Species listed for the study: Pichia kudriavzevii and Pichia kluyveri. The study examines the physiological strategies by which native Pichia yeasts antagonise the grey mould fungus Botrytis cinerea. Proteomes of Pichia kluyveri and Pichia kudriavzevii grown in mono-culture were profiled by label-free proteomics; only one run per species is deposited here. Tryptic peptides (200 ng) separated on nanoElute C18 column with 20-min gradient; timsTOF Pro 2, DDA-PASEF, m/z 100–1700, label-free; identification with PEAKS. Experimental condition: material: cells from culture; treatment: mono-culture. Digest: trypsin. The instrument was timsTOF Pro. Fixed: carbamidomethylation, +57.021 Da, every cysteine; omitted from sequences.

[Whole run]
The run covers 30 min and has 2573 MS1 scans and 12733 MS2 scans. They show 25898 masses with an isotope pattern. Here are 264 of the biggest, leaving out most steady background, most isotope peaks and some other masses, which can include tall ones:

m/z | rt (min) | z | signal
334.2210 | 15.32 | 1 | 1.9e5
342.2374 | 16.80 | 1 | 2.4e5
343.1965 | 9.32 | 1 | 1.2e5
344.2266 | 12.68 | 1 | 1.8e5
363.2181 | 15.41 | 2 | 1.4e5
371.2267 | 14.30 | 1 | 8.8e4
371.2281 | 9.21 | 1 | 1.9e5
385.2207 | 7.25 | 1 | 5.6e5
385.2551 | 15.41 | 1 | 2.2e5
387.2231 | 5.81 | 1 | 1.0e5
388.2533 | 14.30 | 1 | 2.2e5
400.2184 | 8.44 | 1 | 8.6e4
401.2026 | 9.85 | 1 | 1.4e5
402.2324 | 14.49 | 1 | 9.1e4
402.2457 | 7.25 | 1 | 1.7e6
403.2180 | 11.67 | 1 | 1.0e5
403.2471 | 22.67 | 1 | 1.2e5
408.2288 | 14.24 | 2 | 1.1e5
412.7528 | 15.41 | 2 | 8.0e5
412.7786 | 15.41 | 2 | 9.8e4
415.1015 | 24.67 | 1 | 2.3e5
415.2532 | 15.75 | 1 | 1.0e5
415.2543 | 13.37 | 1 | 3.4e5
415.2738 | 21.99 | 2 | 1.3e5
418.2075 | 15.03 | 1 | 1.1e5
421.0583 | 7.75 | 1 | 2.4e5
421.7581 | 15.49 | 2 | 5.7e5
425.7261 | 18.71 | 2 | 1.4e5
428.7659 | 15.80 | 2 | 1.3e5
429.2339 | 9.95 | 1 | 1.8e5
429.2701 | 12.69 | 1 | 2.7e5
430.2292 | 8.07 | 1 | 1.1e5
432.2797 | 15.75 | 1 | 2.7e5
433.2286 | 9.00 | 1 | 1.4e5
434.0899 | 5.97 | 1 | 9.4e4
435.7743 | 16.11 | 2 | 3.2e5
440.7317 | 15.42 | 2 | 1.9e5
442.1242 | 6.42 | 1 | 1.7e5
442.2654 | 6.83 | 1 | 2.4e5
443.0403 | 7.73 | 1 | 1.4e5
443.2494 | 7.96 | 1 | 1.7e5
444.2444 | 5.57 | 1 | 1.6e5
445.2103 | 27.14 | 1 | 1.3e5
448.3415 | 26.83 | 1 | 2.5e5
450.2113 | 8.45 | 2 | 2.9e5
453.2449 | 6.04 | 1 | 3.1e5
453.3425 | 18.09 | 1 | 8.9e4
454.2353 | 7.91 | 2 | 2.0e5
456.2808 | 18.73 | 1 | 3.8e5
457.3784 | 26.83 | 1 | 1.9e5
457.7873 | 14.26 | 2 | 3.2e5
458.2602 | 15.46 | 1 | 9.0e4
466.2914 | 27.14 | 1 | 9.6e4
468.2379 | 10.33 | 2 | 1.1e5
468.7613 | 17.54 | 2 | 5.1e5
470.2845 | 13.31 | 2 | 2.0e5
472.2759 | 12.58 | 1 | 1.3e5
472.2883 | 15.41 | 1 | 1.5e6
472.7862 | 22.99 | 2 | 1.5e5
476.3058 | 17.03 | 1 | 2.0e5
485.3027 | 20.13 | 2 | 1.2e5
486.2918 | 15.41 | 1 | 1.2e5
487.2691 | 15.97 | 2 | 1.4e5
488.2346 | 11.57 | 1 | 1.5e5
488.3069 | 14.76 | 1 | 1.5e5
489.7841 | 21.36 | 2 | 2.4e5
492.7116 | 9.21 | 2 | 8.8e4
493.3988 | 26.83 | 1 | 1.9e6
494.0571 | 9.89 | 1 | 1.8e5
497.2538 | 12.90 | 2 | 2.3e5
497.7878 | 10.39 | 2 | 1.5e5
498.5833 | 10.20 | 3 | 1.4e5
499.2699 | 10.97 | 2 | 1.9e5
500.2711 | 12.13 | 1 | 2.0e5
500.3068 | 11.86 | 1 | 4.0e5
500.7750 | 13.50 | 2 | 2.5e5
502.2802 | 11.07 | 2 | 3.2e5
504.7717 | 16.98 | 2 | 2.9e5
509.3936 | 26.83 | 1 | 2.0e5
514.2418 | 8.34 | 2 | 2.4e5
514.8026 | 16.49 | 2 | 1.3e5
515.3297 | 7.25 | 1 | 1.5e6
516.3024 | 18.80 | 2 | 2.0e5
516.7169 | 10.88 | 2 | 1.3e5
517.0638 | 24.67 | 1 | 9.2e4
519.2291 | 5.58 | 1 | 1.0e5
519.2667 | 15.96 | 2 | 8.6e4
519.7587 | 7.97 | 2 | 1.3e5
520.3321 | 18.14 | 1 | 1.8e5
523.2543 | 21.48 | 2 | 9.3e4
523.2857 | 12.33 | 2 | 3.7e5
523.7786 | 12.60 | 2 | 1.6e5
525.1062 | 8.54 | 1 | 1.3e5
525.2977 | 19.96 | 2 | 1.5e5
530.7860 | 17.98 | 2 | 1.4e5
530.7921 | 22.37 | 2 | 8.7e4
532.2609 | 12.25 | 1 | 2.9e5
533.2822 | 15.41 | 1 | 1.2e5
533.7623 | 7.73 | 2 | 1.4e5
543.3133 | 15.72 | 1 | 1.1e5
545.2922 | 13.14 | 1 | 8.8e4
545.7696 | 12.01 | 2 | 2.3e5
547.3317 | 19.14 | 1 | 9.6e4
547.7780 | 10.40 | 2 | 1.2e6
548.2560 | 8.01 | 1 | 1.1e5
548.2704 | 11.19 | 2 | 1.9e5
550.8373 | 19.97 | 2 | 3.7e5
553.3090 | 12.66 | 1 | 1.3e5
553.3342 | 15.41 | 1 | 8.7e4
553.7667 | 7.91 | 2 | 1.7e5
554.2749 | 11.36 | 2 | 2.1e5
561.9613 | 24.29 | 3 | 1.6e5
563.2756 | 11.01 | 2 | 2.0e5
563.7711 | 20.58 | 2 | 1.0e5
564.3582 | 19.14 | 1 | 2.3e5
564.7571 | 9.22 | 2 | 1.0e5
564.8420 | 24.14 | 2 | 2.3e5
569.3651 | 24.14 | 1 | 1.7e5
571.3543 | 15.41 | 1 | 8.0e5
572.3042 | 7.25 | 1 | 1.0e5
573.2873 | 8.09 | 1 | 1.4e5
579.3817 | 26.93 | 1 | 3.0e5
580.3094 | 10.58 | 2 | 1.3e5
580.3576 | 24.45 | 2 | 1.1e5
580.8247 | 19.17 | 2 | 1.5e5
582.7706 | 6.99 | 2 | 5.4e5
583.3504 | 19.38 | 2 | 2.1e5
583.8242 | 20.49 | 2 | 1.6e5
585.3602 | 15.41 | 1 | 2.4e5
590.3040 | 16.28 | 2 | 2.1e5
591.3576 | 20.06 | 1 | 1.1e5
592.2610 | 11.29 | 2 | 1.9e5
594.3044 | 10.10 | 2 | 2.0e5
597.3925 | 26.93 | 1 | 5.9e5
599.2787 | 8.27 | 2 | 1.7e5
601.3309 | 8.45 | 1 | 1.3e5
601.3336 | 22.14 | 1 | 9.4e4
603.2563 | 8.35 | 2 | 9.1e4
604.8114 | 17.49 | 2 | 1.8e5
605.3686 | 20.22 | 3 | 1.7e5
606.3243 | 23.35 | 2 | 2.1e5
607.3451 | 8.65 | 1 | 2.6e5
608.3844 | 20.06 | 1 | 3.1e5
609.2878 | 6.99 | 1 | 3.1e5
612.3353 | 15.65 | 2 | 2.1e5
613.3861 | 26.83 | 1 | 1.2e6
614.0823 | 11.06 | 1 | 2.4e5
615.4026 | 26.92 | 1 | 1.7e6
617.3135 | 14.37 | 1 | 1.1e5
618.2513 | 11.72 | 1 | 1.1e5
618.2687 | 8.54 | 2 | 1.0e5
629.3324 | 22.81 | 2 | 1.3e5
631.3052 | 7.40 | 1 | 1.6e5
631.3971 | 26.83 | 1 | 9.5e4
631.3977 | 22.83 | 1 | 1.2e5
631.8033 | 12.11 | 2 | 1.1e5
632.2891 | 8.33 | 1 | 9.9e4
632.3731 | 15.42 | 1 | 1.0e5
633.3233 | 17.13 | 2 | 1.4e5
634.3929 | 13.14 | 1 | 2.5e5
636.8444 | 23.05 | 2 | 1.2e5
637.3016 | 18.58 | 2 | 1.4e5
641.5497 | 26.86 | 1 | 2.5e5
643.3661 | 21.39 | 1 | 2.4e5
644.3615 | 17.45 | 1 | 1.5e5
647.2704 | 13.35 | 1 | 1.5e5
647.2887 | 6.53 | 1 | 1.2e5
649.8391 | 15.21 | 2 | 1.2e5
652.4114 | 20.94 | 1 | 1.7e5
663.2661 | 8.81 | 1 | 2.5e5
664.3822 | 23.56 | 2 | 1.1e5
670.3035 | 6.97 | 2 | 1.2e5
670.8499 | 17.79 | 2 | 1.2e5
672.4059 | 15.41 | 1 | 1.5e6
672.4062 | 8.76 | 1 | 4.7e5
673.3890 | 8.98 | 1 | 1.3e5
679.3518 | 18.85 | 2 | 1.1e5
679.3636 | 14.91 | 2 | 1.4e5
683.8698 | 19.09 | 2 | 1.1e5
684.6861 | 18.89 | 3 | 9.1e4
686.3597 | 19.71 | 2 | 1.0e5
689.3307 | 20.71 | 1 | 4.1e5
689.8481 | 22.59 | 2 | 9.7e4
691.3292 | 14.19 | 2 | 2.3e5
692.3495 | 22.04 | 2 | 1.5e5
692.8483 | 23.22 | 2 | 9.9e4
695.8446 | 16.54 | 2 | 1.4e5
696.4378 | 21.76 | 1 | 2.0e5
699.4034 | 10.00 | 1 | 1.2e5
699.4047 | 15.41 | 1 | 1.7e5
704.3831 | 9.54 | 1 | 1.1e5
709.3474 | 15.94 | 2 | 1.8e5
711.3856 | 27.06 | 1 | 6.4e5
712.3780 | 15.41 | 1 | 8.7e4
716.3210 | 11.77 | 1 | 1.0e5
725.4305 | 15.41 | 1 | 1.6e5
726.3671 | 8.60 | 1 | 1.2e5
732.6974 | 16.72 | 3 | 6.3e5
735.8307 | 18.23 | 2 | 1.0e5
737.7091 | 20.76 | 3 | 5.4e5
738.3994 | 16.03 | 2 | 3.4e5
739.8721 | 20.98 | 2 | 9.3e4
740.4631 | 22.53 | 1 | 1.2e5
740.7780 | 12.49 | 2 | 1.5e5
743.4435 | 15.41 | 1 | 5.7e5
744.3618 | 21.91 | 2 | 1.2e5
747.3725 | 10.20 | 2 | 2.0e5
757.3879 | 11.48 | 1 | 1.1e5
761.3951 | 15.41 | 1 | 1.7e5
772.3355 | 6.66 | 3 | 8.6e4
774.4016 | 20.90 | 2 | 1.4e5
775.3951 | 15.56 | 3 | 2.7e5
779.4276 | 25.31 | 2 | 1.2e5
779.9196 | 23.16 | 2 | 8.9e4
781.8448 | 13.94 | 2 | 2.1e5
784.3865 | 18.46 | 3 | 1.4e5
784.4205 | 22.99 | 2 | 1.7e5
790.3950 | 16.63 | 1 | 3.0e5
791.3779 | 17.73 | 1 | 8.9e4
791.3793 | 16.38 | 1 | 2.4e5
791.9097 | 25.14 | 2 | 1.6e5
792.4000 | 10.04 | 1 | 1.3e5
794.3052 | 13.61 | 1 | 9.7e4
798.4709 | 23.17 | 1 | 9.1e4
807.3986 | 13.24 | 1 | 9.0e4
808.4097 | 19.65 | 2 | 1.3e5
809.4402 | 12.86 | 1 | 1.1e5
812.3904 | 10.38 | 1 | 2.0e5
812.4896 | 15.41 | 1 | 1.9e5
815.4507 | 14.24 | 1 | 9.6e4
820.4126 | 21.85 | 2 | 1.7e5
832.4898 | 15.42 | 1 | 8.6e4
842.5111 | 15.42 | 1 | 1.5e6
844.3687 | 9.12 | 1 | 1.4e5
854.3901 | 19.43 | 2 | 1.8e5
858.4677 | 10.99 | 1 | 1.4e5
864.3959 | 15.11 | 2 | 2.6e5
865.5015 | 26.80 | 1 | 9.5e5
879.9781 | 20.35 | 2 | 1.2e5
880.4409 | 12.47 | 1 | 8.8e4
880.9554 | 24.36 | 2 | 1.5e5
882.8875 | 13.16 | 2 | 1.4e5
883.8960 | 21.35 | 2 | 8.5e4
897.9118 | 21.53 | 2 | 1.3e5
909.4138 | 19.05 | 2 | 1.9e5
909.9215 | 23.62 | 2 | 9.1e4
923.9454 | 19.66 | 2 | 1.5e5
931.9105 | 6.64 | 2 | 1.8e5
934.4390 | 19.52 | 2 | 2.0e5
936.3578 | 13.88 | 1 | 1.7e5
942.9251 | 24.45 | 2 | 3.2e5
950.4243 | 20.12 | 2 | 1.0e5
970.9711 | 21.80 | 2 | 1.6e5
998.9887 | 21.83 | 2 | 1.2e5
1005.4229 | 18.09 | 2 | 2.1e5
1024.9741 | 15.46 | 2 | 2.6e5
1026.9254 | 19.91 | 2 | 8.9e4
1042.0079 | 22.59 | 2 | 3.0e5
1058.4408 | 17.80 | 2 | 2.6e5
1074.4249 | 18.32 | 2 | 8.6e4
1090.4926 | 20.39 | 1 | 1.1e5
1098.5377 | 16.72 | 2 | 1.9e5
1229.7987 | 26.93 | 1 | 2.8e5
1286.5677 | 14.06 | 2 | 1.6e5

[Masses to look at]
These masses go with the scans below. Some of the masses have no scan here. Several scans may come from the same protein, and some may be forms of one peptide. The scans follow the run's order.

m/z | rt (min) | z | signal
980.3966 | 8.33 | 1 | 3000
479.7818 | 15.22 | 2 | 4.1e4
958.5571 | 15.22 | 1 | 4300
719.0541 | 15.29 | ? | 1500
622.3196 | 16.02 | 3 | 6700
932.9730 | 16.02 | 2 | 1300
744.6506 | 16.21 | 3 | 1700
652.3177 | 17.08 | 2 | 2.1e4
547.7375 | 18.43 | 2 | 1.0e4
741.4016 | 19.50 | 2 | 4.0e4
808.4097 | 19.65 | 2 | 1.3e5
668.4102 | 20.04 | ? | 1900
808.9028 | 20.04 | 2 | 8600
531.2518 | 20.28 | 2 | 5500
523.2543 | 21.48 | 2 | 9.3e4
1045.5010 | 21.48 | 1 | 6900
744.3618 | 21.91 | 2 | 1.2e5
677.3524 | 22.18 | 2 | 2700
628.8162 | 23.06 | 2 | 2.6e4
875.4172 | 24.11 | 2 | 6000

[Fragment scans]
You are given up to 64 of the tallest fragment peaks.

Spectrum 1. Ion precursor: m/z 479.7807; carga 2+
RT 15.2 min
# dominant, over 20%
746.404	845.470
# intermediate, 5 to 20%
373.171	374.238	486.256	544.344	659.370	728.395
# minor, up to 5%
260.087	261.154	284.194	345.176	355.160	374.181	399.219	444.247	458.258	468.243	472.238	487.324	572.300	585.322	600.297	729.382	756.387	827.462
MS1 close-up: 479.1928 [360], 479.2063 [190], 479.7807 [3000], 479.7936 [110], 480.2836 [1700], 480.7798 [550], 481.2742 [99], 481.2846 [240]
Fragment annotation:
- 261.154: y2 +NK
- 374.238: y3 +I
- 487.324: y4 +L
- 544.344: y5 +G
- 659.370: y6 +D
- 746.404: y7 +S
- 845.470: y8 +V
- 472.238: b5
- 585.322: b6 +L
- 728.395: y7-18
- 729.382: y7-17
- 827.462: y8-18
- 444.247: a5
- 260.087: int SDG
- 284.194: int GLI
- 373.171: int SDGL
Possible identities:
1. LVSDGLINK 99%
Source protein: candidapepsin (DAPK24_013270, A0AAV5R168)

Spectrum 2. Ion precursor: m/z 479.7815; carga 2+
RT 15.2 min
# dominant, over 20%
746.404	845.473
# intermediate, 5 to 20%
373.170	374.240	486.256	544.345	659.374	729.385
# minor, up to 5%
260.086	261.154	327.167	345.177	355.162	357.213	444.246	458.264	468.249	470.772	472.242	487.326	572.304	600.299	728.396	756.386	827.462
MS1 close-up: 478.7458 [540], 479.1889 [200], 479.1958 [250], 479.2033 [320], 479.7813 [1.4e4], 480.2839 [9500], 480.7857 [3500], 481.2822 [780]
The same precursor as scan 1 and at about the same time. Shared peaks include that scan's b5, y2, y3, y4, y5, y6, y7 and y8.
Fragment annotation:
- 261.154: y2 +NK
- 374.240: y3 +I
- 487.326: y4 +L
- 544.345: y5 +G
- 659.374: y6 +D
- 746.404: y7 +S
- 845.473: y8 +V
- 472.242: b5
- 357.213: y3-17
- 728.396: y7-18
- 729.385: y7-17
- 827.462: y8-18
- 444.246: a5
- 470.772: p-18(2+)
- 260.086: int SDG
- 373.170: int SDGL
Possible identities:
1. LVSDGLINK 99%
Source protein: candidapepsin (DAPK24_013270, A0AAV5R168)

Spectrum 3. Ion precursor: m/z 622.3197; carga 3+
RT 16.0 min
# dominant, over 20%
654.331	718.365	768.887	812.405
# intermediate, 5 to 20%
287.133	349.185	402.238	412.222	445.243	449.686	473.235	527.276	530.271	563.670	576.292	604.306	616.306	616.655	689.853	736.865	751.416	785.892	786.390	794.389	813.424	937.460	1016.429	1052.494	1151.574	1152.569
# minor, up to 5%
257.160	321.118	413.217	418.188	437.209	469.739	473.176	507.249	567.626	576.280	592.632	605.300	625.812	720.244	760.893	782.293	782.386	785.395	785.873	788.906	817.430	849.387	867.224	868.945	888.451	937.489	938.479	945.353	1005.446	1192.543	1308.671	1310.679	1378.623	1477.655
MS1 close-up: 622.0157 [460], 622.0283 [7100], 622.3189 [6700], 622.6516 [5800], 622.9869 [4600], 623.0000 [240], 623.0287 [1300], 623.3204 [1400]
Fragment annotation:
- 751.416: y6
- 937.460: y8 +AD
- 1052.494: y9 +D
- 1151.574: y10 +V
- 576.292: y10(2+)
- 625.812: y11(2+) +V
- 654.331: y12(2+) +G
- 689.853: y13(2+) +A
- 718.365: y14(2+) +G
- 768.887: y15(2+) +T
- 812.405: y16(2+) +S
- 868.945: y17(2+) +I
- 888.451: y18-18(2+)
- 412.222: b5-18
- 736.865: b16-18(2+)
- 616.306: p-18(3+)
- 287.133: int TGAG
- 1152.569: y10 isotope
Possible identities:
1. AGISTGAGVVDADYRGEVK 99%
Source protein: Deoxyuridine 5'-triphosphate nucleotidohydrolase (DAPK24_006610, A0AAV5QXR9)

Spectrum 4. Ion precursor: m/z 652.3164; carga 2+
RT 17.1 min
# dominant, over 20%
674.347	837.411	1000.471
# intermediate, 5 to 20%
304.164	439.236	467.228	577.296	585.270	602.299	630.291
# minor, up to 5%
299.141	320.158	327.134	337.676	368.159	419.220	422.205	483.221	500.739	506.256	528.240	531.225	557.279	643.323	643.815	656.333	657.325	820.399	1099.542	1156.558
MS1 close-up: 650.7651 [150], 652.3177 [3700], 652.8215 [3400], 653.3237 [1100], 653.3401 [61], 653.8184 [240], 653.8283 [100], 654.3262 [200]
Fragment annotation:
- 419.220: y4
- 506.256: y5 +S
- 577.296: y6 +A
- 674.347: y7 +P
- 337.676: y7(2+)
- 837.411: y8 +Y
- 1000.471: y9 +Y
- 500.739: y9(2+)
- 1099.542: y10 +V
- 1156.558: y11 +G
- 304.164: b3 +FGV
- 467.228: b4 +Y
- 630.291: b5 +Y
- 656.333: y7-18
- 657.325: y7-17
- 439.236: a4
- 602.299: a5
- 299.141: int YY-28
- 320.158: int GVY
- 327.134: int YY
- 483.221: int GVYY
- 528.240: int PASSNA
Possible identities:
1. FGVYYPASSNAK 99%
Source protein: glucan endo-1,3-beta-D-glucosidase (DAPK24_054980, A0AAV5RC76)

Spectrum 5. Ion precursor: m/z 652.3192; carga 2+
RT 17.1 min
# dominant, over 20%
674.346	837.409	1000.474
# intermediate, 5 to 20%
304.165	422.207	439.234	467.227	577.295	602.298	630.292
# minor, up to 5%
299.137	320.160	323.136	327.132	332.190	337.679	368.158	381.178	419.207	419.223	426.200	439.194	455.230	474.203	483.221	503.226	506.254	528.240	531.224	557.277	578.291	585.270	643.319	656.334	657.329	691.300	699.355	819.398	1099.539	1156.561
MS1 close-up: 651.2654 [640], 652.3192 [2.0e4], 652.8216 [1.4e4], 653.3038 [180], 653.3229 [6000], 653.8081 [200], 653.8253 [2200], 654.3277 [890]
The same precursor as scan 4 and at about the same time. Shared peaks include scan 4's y5, y6, y7, y7(2+), y8, y9, y10 and y11.
Fragment annotation:
- 332.190: y3 +NAK
- 419.223: y4 +S
- 506.254: y5 +S
- 577.295: y6 +A
- 674.346: y7 +P
- 337.679: y7(2+)
- 837.409: y8 +Y
- 419.207: y8(2+)
- 1000.474: y9 +Y
- 1099.539: y10 +V
- 1156.561: y11 +G
- 304.165: b3 +FGV
- 467.227: b4 +Y
- 630.292: b5 +Y
- 656.334: y7-18
- 657.329: y7-17
- 819.398: y8-18
- 439.234: a4
- 602.298: a5
- 643.319: p-18(2+)
- 299.137: int YY-28
- 320.160: int GVY
- 327.132: int YY
- 426.200: int VYY
- 483.221: int GVYY
- 528.240: int PASSNA
Possible identities:
1. FGVYYPASSNAK 99%
Source protein: glucan endo-1,3-beta-D-glucosidase (DAPK24_054980, A0AAV5RC76)

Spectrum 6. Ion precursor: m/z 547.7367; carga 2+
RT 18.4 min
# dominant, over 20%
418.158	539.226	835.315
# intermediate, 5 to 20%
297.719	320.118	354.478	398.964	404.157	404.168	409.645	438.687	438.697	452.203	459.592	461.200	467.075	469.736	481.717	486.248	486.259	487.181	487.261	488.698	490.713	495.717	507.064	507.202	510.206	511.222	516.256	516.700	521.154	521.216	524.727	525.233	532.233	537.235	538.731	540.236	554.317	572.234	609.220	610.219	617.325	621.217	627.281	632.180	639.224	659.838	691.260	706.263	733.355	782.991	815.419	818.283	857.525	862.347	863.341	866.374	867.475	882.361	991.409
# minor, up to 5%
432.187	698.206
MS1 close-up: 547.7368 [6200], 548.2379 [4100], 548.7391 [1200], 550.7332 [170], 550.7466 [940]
Fragment annotation: no ion series assigned
Possible identities: none found

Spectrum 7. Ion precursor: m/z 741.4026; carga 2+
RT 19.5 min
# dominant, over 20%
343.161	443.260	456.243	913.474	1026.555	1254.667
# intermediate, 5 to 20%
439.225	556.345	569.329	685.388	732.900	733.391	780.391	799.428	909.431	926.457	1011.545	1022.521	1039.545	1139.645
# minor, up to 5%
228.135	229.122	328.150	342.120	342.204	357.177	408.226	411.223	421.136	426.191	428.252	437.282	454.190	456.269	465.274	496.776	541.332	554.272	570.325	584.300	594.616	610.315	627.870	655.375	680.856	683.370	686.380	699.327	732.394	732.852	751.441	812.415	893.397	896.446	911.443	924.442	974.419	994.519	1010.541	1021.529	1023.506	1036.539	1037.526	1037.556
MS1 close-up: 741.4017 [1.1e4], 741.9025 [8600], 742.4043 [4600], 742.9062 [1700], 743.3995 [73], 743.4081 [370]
Fragment annotation:
- 443.260: y4
- 556.345: y5 +I
- 685.388: y6 +E
- 799.428: y7 +N
- 913.474: y8 +N
- 1026.555: y9 +I
- 1139.645: y10 +I
- 570.325: y10(2+)
- 1254.667: y11 +D
- 228.135: b2 +NI
- 343.161: b3 +D
- 456.243: b4 +I
- 569.329: b5 +I
- 683.370: b6 +N
- 926.457: b8 +NE
- 1039.545: b9 +I
- 896.446: y8-17
- 780.391: b7-17
- 909.431: b8-17
- 1021.529: b9-18
- 1022.521: b9-17
- 428.252: a4
- 541.332: a5
- 655.375: a6
- 1011.545: a9
- 732.394: p-18(2+)
- 342.204: int IDI
- 357.177: int NEI
Possible identities:
1. NIDIINNEIPQAK 99%
Source protein: candidapepsin (DAPK24_013270, A0AAV5R168)

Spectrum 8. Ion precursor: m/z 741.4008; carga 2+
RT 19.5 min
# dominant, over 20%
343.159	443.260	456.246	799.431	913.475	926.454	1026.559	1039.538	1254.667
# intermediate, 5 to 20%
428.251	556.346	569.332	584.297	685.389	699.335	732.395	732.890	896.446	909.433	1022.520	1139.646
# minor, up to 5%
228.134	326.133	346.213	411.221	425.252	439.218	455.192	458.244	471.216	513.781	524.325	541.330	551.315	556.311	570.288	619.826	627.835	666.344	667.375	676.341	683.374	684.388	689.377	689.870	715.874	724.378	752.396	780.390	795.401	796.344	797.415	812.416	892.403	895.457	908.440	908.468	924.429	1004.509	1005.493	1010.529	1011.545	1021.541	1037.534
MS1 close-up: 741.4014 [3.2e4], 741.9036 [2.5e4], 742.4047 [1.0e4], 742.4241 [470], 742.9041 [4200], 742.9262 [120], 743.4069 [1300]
Same precursor as scan 7 and at about the same time. The peaks in common include scan 7's y4, y5, y6, y7, y8, y9, y10 and y11.
Fragment annotation:
- 346.213: y3 +QAK
- 443.260: y4 +P
- 556.346: y5 +I
- 685.389: y6 +E
- 799.431: y7 +N
- 913.475: y8 +N
- 1026.559: y9 +I
- 513.781: y9(2+)
- 1139.646: y10 +I
- 1254.667: y11 +D
- 627.835: y11(2+)
- 684.388: y12(2+) +I
- 228.134: b2 +NI
- 343.159: b3 +D
- 456.246: b4 +I
- 569.332: b5 +I
- 683.374: b6 +N
- 797.415: b7 +N
- 926.454: b8 +E
- 1039.538: b9 +I
- 425.252: y4-18
- 667.375: y6-18
- 895.457: y8-18
- 896.446: y8-17
- 326.133: b3-17
- 439.218: b4-17
- 551.315: b5-18
- 666.344: b6-17
- 780.390: b7-17
- 908.440: b8-18
- 909.433: b8-17
- 1021.541: b9-18
- 1022.520: b9-17
- 428.251: a4
- 1011.545: a9
- 732.395: p-18(2+)
- 732.890: p-17(2+)
Possible identities:
1. NIDIINNEIPQAK 99%
Source protein: candidapepsin (DAPK24_013270, A0AAV5R168)

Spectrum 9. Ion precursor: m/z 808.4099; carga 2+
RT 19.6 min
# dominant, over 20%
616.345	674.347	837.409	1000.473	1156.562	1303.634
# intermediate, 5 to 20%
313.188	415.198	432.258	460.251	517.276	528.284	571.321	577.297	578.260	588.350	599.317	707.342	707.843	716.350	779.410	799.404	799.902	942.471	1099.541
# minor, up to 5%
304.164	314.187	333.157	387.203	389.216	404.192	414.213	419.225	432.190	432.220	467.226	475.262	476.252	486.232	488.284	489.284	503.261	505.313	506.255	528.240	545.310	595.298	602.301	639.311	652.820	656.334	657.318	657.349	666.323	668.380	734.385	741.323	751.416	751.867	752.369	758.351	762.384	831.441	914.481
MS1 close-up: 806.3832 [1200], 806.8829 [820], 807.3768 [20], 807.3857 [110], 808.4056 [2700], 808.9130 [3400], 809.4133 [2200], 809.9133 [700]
Against scan 5, this peptide measures about 312.18 Da heavier. The peaks in common include scan 5's y4, y5, y6, y7, y8, y9, y10 and y11. Shifted by that mass: that scan's b3 to 616.345 (b6 here), b4 to 779.410 (b7 here), b5 to 942.471 (b8 here).
Fragment annotation:
- 419.225: y4
- 506.255: y5 +S
- 577.297: y6 +A
- 674.347: y7 +P
- 837.409: y8 +Y
- 1000.473: y9 +Y
- 1099.541: y10 +V
- 1156.562: y11 +G
- 1303.634: y12 +F
- 716.350: y13(2+) +Q
- 751.867: y14(2+) +A
- 313.188: b3 +LAQ
- 460.251: b4 +F
- 517.276: b5 +G
- 616.345: b6 +V
- 779.410: b7 +Y
- 942.471: b8 +Y
- 656.334: y7-18
- 657.318: y7-17
- 707.342: y13-18(2+)
- 599.317: b6-17
- 762.384: b7-17
- 432.258: a4
- 489.284: a5
- 588.350: a6
- 751.416: a7
- 914.481: a8
- 799.404: p-18(2+)
- 799.902: p-17(2+)
- 304.164: int FGV
- 333.157: int QFG
- 404.192: int AQFG
- 467.226: int FGVY
- 528.240: int PASSNA
- 707.843: y13-18(2+) isotope
Possible identities:
1. LAQFGVYYPASSNAK 99%
Source protein: glucan endo-1,3-beta-D-glucosidase (DAPK24_054980, A0AAV5RC76)

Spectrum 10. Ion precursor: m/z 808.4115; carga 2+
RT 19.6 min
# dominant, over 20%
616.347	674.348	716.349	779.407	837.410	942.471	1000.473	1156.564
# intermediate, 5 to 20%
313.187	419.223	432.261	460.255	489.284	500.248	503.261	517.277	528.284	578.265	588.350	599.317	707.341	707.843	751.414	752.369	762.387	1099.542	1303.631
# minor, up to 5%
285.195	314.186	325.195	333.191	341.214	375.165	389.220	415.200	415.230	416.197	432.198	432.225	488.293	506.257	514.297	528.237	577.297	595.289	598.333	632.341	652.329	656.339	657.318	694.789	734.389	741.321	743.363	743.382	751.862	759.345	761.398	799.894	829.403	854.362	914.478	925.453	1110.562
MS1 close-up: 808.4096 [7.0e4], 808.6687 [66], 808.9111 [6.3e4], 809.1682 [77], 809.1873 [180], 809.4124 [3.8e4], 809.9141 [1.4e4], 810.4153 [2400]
Same precursor as scan 9 and at about the same time. The peaks in common include that scan's y7, y8, y9, y10, y11, y12, y13(2+) and y14(2+).
Fragment annotation:
- 419.223: y4
- 506.257: y5 +S
- 577.297: y6 +A
- 674.348: y7 +P
- 837.410: y8 +Y
- 1000.473: y9 +Y
- 1099.542: y10 +V
- 1156.564: y11 +G
- 1303.631: y12 +F
- 716.349: y13(2+) +Q
- 751.862: y14(2+) +A
- 313.187: b3 +LAQ
- 460.255: b4 +F
- 517.277: b5 +G
- 616.347: b6 +V
- 779.407: b7 +Y
- 942.471: b8 +Y
- 1110.562: b10 +PA
- 656.339: y7-18
- 657.318: y7-17
- 707.341: y13-18(2+)
- 707.843: y13-17(2+)
- 500.248: b5-17
- 598.333: b6-18
- 599.317: b6-17
- 761.398: b7-18
- 762.387: b7-17
- 925.453: b8-17
- 285.195: a3
- 432.261: a4
- 489.284: a5
- 588.350: a6
- 751.414: a7
- 914.478: a8
- 799.894: p-17(2+)
- 432.225: int QFGV
- 528.237: int PASSNA
Possible identities:
1. LAQFGVYYPASSNAK 99%
Source protein: glucan endo-1,3-beta-D-glucosidase (DAPK24_054980, A0AAV5RC76)

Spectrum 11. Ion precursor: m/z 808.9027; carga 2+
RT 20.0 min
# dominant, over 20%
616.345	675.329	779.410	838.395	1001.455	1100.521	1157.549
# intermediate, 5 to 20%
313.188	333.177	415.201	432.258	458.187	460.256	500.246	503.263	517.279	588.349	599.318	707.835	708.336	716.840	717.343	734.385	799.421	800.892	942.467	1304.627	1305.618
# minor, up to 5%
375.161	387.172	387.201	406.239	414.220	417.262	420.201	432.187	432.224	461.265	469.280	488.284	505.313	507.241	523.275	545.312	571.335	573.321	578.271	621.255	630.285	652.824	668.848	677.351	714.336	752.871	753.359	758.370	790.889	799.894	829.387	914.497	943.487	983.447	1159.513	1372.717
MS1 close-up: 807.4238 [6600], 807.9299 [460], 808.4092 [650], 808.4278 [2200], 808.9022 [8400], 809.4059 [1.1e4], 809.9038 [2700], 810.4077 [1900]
Relative to scan 10, this peptide measures about 0.98 Da heavier. Recurring here: scan 10's b3, b4, b5, b6, b7 and b8. Moved by the same mass: that scan's y5 to 507.241, y6 to 578.271, y7 to 675.329, y8 to 838.395, y9 to 1001.455.
Fragment annotation:
- 333.177: y3 +N(deam)AK
- 507.241: y5 +SS
- 578.271: y6 +A
- 675.329: y7 +P
- 838.395: y8 +Y
- 1001.455: y9 +Y
- 1100.521: y10 +V
- 1157.549: y11 +G
- 1304.627: y12 +F
- 716.840: y13(2+) +Q
- 313.188: b3 +LAQ
- 460.256: b4 +F
- 517.279: b5 +G
- 616.345: b6 +V
- 779.410: b7 +Y
- 942.467: b8 +Y
- 983.447: y9-18
- 707.835: y13-18(2+)
- 708.336: y13-17(2+)
- 500.246: b5-17
- 599.318: b6-17
- 432.258: a4
- 588.349: a6
- 799.894: p-18(2+)
- 432.224: int QFGV
- 458.187: int PASSN(deam)
- 717.343: y13(2+) isotope
Possible identities:
1. LAQFGVYYPASSN(deam)AK 95%
Source protein: glucan endo-1,3-beta-D-glucosidase (DAPK24_054980, A0AAV5RC76)

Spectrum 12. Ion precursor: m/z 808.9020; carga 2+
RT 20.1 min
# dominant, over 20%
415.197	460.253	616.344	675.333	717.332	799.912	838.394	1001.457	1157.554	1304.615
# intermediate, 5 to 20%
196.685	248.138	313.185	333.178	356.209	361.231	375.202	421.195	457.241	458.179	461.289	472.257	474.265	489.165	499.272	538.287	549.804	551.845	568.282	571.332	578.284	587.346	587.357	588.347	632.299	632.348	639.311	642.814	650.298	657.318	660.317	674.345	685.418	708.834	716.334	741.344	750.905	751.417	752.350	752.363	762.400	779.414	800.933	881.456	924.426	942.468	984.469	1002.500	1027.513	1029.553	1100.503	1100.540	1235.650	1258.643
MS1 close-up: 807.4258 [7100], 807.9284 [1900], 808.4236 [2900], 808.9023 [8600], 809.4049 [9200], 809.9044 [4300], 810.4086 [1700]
The same precursor as scan 11 and at about the same time. The peaks in common include that scan's y3, y6, y7, y8, y9, y10, y11 and y12.
Fragment annotation:
- 333.178: y3 +N(deam)AK
- 578.284: y6 +ASS
- 675.333: y7 +P
- 838.394: y8 +Y
- 1001.457: y9 +Y
- 1100.540: y10 +V
- 1157.554: y11 +G
- 1304.615: y12 +F
- 752.363: y14(2+) +AQ
- 313.185: b3 +LAQ
- 460.253: b4 +F
- 616.344: b6 +GV
- 779.414: b7 +Y
- 942.468: b8 +Y
- 657.318: y7-18
- 499.272: b5-18
- 588.347: a6
- 751.417: a7
Possible identities:
1. LAQFGVYYPASSN(deam)AK 90%
Source protein: glucan endo-1,3-beta-D-glucosidase (DAPK24_054980, A0AAV5RC76)

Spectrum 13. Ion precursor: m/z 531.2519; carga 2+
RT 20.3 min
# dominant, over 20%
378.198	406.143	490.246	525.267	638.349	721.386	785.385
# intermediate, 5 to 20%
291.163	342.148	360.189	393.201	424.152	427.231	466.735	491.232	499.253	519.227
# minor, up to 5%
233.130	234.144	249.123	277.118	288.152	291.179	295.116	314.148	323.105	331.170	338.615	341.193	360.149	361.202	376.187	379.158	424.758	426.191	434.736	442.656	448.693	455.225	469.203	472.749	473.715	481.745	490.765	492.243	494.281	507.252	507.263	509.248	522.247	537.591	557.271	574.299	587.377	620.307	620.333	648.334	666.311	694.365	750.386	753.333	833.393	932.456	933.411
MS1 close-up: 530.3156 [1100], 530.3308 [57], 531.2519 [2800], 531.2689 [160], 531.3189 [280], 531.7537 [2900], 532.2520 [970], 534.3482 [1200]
Fragment annotation:
- 234.144: y2 +SK
- 291.163: y3 +G
- 378.198: y4 +S
- 525.267: y5 +F
- 638.349: y6 +I
- 785.385: y7 +M(ox)
- 393.201: y7(2+)
- 932.456: y8 +F
- 466.735: y8(2+)
- 277.118: b2 +EF
- 424.152: b3 +M(ox)
- 360.189: y4-18
- 507.252: y5-18
- 620.333: y6-18
- 721.386: y7-64
- 406.143: b3-18
- 519.227: b4-18
- 620.307: b5-64
- 753.333: b6-18
- 249.123: a2
- 499.253: p-64(2+)
- 522.247: p-18(2+)
Possible identities:
1. EFM(ox)IFSGSK 99%
Source protein: glucan endo-1,3-beta-D-glucosidase (DAPK24_054980, A0AAV5RC76)

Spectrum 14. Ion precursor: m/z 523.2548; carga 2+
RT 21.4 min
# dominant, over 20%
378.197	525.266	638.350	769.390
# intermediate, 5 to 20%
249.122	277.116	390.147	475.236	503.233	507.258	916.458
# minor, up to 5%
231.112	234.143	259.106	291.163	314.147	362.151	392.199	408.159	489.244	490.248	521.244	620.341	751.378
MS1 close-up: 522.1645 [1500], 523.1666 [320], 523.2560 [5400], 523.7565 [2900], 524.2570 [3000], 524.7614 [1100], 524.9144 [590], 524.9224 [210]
Relative to scan 13, this peptide measures about 15.99 Da lighter. Recurring here: scan 13's b2, y2, y3, y4, y5 and y6. Moved by the same mass: that scan's b3 to 408.159, y7 to 769.390, y8 to 916.458.
Fragment annotation:
- 234.143: y2 +SK
- 291.163: y3 +G
- 378.197: y4 +S
- 525.266: y5 +F
- 638.350: y6 +I
- 769.390: y7 +M
- 916.458: y8 +F
- 277.116: b2 +EF
- 408.159: b3 +M
- 521.244: b4 +I
- 507.258: y5-18
- 620.341: y6-18
- 751.378: y7-18
- 259.106: b2-18
- 390.147: b3-18
- 503.233: b4-18
- 249.122: a2
- 392.199: int FMI
Possible identities:
1. EFMIFSGSK 99%
Source protein: glucan endo-1,3-beta-D-glucosidase (DAPK24_054980, A0AAV5RC76)

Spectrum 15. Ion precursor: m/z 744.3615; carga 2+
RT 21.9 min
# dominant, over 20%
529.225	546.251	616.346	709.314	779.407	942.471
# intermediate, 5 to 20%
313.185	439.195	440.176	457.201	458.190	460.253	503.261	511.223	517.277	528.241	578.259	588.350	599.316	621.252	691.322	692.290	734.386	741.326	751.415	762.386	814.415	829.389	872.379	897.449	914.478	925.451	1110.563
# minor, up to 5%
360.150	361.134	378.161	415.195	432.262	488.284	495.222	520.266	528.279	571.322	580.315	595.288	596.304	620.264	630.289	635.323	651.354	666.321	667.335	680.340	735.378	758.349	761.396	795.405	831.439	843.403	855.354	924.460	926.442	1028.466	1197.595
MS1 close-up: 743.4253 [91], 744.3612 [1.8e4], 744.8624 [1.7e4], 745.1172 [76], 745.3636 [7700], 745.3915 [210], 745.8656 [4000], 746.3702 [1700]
Compared with scan 9, the neutral mass is about 128.10 Da lighter. Shared peaks include scan 9's b3, b4, b5, b6, b7 and b8. Shifted by that mass: that scan's y5 to 378.161 (y4 here), y7 to 546.251 (y6 here), y8 to 709.314 (y7 here), y9 to 872.379 (y8 here), y11 to 1028.466 (y10 here).
Fragment annotation:
- 378.161: y4
- 546.251: y6 +PA
- 709.314: y7 +Y
- 872.379: y8 +Y
- 1028.466: y10 +GV
- 313.185: b3 +LAQ
- 460.253: b4 +F
- 517.277: b5 +G
- 616.346: b6 +V
- 779.407: b7 +Y
- 942.471: b8 +Y
- 1110.563: b10 +PA
- 1197.595: b11 +S
- 360.150: y4-18
- 361.134: y4-17
- 528.241: y6-18
- 529.225: y6-17
- 692.290: y7-17
- 855.354: y8-17
- 599.316: b6-17
- 761.396: b7-18
- 762.386: b7-17
- 924.460: b8-18
- 925.451: b8-17
- 432.262: a4
- 588.350: a6
- 751.415: a7
- 914.478: a8
- 457.201: int PASSN
- 495.222: int YYPA
Possible identities:
1. LAQFGVYYPASSNA 99%
Source protein: glucan endo-1,3-beta-D-glucosidase (DAPK24_054980, A0AAV5RC76)

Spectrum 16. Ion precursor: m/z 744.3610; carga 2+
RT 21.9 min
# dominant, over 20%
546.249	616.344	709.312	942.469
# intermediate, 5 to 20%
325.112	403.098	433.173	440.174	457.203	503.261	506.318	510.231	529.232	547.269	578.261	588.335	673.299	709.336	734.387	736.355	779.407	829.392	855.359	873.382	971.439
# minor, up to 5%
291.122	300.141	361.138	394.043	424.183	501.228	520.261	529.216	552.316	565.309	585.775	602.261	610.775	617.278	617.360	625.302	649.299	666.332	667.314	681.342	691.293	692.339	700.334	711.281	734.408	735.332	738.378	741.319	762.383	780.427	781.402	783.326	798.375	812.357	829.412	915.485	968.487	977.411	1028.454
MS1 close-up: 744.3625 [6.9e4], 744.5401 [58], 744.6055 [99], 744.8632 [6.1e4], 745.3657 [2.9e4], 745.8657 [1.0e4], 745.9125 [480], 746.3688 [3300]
Same precursor as scan 15 and at about the same time. The peaks in common include that scan's b6, b7, b8, y6, y7 and y10.
Fragment annotation:
- 546.249: y6
- 709.312: y7 +Y
- 971.439: y9 +VY
- 1028.454: y10 +G
- 616.344: b6
- 779.407: b7 +Y
- 942.469: b8 +Y
- 361.138: y4-17
- 691.293: y7-18
- 855.359: y8-17
- 762.383: b7-17
- 424.183: int YYP
- 457.203: int PASSN
Possible identities:
1. LAQFGVYYPASSNA 90%
Source protein: glucan endo-1,3-beta-D-glucosidase (DAPK24_054980, A0AAV5RC76)

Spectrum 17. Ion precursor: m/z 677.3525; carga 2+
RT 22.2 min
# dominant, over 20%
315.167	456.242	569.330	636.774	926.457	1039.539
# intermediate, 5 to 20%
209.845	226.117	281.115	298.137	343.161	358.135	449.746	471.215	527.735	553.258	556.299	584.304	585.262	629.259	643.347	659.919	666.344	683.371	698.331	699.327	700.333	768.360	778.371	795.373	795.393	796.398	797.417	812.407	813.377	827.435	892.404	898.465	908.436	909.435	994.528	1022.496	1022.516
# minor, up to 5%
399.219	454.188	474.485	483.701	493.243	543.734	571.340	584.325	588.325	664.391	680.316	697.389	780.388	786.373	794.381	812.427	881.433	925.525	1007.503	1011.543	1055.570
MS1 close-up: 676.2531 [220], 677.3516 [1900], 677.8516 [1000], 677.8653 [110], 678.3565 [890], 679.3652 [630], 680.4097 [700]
Compared with scan 8, the neutral mass is about 128.10 Da lighter. Recurring here: scan 8's b3, b4, b5, b6, b7, b8 and b9. Moved by the same mass: scan 8's y4 to 315.167 (y3 here), y9 to 898.465 (y8 here), y10 to 1011.543 (y9 here).
Fragment annotation:
- 315.167: y3 +PQA
- 898.465: y8
- 1011.543: y9 +I
- 343.161: b3 +NID
- 456.242: b4 +I
- 569.330: b5 +I
- 683.371: b6 +N
- 797.417: b7 +N
- 926.457: b8 +E
- 1039.539: b9 +I
- 298.137: y3-17
- 768.360: y7-17
- 881.433: y8-17
- 994.528: y9-17
- 666.344: b6-17
- 780.388: b7-17
- 908.436: b8-18
- 909.435: b8-17
- 1022.516: b9-17
- 226.117: int PQ
- 358.135: int NNE
Possible identities:
1. NIDIINNEIPQA 99%
Source protein: candidapepsin (DAPK24_013270, A0AAV5R168)

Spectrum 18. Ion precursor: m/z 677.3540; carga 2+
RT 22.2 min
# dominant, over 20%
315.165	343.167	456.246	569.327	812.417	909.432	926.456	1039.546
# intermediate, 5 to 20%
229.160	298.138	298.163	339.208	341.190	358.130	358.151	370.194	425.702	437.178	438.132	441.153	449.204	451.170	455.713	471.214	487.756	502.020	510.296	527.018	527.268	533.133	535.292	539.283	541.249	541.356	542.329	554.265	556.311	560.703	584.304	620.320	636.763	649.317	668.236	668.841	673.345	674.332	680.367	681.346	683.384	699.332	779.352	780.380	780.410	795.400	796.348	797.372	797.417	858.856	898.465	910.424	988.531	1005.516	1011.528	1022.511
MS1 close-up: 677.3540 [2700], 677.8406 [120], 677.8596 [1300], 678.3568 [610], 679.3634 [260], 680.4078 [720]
The same precursor as scan 17 and at about the same time. Shared peaks include that scan's b5, b6, b7, b8, b9, y3, y8 and y9.
Fragment annotation:
- 315.165: y3 +PQA
- 898.465: y8
- 1011.528: y9 +I
- 343.167: b3 +NID
- 456.246: b4 +I
- 569.327: b5 +I
- 683.384: b6 +N
- 797.417: b7 +N
- 926.456: b8 +E
- 1039.546: b9 +I
- 298.138: y3-17
- 539.283: y5-18
- 780.380: b7-17
- 909.432: b8-17
- 1022.511: b9-17
- 668.841: p-17(2+)
Possible identities:
1. NIDIINNEIPQA 99%
Source protein: candidapepsin (DAPK24_013270, A0AAV5R168)

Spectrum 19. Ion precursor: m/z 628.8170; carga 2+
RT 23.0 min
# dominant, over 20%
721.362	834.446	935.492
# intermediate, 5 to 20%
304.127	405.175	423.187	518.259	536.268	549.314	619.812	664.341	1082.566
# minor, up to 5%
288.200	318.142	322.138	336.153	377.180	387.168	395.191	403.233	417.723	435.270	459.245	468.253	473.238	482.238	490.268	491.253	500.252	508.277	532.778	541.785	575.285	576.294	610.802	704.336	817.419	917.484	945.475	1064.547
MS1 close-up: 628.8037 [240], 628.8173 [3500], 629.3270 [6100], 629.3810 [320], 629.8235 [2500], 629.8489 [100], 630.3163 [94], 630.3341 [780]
Fragment annotation:
- 288.200: y2 +LR
- 435.270: y3 +F
- 549.314: y4 +N
- 664.341: y5 +D
- 721.362: y6 +G
- 834.446: y7 +L
- 417.723: y7(2+)
- 935.492: y8 +T
- 468.253: y8(2+)
- 1082.566: y9 +F
- 541.785: y9(2+)
- 322.138: b3 +SSF
- 423.187: b4 +T
- 536.268: b5 +L
- 704.336: y6-17
- 817.419: y7-17
- 917.484: y8-18
- 459.245: y8-18(2+)
- 1064.547: y9-18
- 532.778: y9-18(2+)
- 576.294: y10-18(2+)
- 304.127: b3-18
- 405.175: b4-18
- 518.259: b5-18
- 575.285: b6-18
- 395.191: a4
- 508.277: a5
- 619.812: p-18(2+)
- 318.142: int SFT-18
- 336.153: int SFT
Possible identities:
1. SSFTLGDNFLR 99%
Source protein: a variant or close relative of candidapepsin (JL09_g3681, A0A099NYR4)

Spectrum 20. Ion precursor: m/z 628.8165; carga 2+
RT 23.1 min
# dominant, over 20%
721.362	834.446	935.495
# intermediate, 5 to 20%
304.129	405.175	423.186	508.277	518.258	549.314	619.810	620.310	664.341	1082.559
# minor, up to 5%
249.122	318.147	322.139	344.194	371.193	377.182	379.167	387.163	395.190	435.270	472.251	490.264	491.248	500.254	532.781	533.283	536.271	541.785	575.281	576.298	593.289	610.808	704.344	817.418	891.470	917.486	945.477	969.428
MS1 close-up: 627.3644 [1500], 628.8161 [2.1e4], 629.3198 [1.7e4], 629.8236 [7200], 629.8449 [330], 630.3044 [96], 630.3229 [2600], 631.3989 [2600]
Same precursor as scan 19 and at about the same time. Recurring here: scan 19's y3, y4, y5, y6, y7, y8, y9 and y9(2+).
Fragment annotation:
- 435.270: y3 +FLR
- 549.314: y4 +N
- 664.341: y5 +D
- 721.362: y6 +G
- 834.446: y7 +L
- 935.495: y8 +T
- 1082.559: y9 +F
- 541.785: y9(2+)
- 322.139: b3 +SSF
- 423.186: b4 +T
- 536.271: b5 +L
- 593.289: b6 +G
- 969.428: b9 +DNF
- 817.418: y7-17
- 917.486: y8-18
- 532.781: y9-18(2+)
- 576.298: y10-18(2+)
- 304.129: b3-18
- 405.175: b4-18
- 518.258: b5-18
- 575.281: b6-18
- 395.190: a4
- 508.277: a5
- 619.810: p-18(2+)
- 249.122: int FT
- 533.283: y9-18(2+) isotope
- 620.310: p-18(2+) isotope
Possible identities:
1. SSFTLGDNFLR 99%
Source protein: a variant or close relative of candidapepsin (JL09_g3681, A0A099NYR4)

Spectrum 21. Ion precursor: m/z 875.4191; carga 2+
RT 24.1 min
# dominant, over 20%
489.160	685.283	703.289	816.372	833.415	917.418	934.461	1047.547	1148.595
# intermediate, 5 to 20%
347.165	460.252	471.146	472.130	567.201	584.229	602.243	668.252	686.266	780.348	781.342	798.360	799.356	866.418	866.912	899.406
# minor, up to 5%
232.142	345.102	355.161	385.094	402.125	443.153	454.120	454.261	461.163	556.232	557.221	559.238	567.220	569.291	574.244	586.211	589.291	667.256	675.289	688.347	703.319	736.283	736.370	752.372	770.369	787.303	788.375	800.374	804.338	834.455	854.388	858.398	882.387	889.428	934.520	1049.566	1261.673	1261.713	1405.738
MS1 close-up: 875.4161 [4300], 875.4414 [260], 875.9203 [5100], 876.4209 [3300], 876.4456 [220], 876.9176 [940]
Fragment annotation:
- 232.142: y2 +GR
- 347.165: y3 +D
- 460.252: y4 +I
- 589.291: y5 +E
- 736.370: y6 +F
- 833.415: y7 +P
- 934.461: y8 +T
- 1047.547: y9 +L
- 1148.595: y10 +T
- 1261.673: y11 +L
- 1405.738: y13 +GS
- 345.102: b3 +NDD
- 402.125: b4 +G
- 489.160: b5 +S
- 602.243: b6 +L
- 703.289: b7 +T
- 816.372: b8 +L
- 917.418: b9 +T
- 752.372: y14-17(2+)
- 385.094: b4-17
- 471.146: b5-18
- 472.130: b5-17
- 584.229: b6-18
- 685.283: b7-18
- 686.266: b7-17
- 798.360: b8-18
- 799.356: b8-17
- 899.406: b9-18
- 461.163: a5
- 574.244: a6
- 675.289: a7
- 788.375: a8
- 889.428: a9
- 866.418: p-18(2+)
- 866.912: p-17(2+)
Possible identities:
1. NDDGSLTLTPFEIDGR 99%
Source protein: Protein ROT1 (DAPK24_041180, A0AAV5R860)

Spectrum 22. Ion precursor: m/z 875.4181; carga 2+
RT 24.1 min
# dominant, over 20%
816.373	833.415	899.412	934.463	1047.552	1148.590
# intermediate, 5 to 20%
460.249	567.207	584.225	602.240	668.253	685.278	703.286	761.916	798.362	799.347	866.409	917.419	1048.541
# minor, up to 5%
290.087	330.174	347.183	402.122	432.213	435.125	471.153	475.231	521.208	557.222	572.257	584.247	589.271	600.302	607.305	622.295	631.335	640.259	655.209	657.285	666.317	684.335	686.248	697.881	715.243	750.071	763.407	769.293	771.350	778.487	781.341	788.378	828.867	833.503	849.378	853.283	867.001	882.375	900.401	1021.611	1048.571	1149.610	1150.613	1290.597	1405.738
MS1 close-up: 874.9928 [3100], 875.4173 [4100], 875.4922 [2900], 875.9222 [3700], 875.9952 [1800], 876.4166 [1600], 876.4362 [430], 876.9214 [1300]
Same precursor as scan 21 and at about the same time. Shared peaks include that scan's b8, b9, y4, y7, y8, y9, y10 and y13.
Fragment annotation:
- 460.249: y4
- 833.415: y7 +PFE
- 934.463: y8 +T
- 1047.552: y9 +L
- 1148.590: y10 +T
- 631.335: y11(2+) +L
- 1405.738: y13 +GS
- 402.122: b4
- 602.240: b6 +SL
- 703.286: b7 +T
- 816.373: b8 +L
- 917.419: b9 +T
- 1290.597: b12 +PFE
- 572.257: y5-17
- 471.153: b5-18
- 584.225: b6-18
- 685.278: b7-18
- 798.362: b8-18
- 799.347: b8-17
- 899.412: b9-18
- 900.401: b9-17
- 788.378: a8
- 866.409: p-18(2+)
Possible identities:
1. NDDGSLTLTPFEIDGR 99%
Source protein: Protein ROT1 (DAPK24_041180, A0AAV5R860)

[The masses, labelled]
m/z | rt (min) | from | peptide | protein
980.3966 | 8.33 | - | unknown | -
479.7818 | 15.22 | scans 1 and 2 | LVSDGLINK | candidapepsin (A0AAV5R168)
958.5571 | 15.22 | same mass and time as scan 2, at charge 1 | LVSDGLINK | candidapepsin (A0AAV5R168)
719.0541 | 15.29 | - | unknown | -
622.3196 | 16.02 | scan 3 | AGISTGAGVVDADYRGEVK | Deoxyuridine 5'-triphosphate nucleotidohydrolase (A0AAV5QXR9)
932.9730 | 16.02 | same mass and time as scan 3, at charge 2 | AGISTGAGVVDADYRGEVK | Deoxyuridine 5'-triphosphate nucleotidohydrolase (A0AAV5QXR9)
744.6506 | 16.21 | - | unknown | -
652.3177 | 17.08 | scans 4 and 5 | FGVYYPASSNAK | glucan endo-1,3-beta-D-glucosidase (A0AAV5RC76)
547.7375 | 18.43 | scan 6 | unknown | -
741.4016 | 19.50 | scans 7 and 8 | NIDIINNEIPQAK | candidapepsin (A0AAV5R168)
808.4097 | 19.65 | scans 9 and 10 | LAQFGVYYPASSNAK | glucan endo-1,3-beta-D-glucosidase (A0AAV5RC76)
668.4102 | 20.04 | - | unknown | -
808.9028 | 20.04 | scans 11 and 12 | LAQFGVYYPASSN(deam)AK | glucan endo-1,3-beta-D-glucosidase (A0AAV5RC76)
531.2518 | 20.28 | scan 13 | EFM(ox)IFSGSK | glucan endo-1,3-beta-D-glucosidase (A0AAV5RC76)
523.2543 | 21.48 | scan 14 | EFMIFSGSK | glucan endo-1,3-beta-D-glucosidase (A0AAV5RC76)
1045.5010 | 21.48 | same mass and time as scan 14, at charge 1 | EFMIFSGSK | glucan endo-1,3-beta-D-glucosidase (A0AAV5RC76)
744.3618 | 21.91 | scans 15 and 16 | LAQFGVYYPASSNA | glucan endo-1,3-beta-D-glucosidase (A0AAV5RC76)
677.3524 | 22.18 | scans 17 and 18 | NIDIINNEIPQA | candidapepsin (A0AAV5R168)
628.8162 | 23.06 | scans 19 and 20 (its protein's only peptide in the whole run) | SSFTLGDNFLR | a variant or close relative of candidapepsin (A0A099NYR4) (rests on one peptide)
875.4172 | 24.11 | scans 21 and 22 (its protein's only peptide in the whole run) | NDDGSLTLTPFEIDGR | Protein ROT1 (A0AAV5R860) (rests on one peptide)

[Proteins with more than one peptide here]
- Scans 1, 2, 7, 8, 17 and 18: 3 peptides of candidapepsin (DAPK24_013270, A0AAV5R168). These scans cover residues 226-234 and 434-446 of its 626 residues.
- Scans 4, 5, 9, 10, 11, 12, 13, 14, 15 and 16: 4 peptides of glucan endo-1,3-beta-D-glucosidase (DAPK24_054980, A0AAV5RC76). These scans cover residues 92-106 and 275-283 of its 453 residues.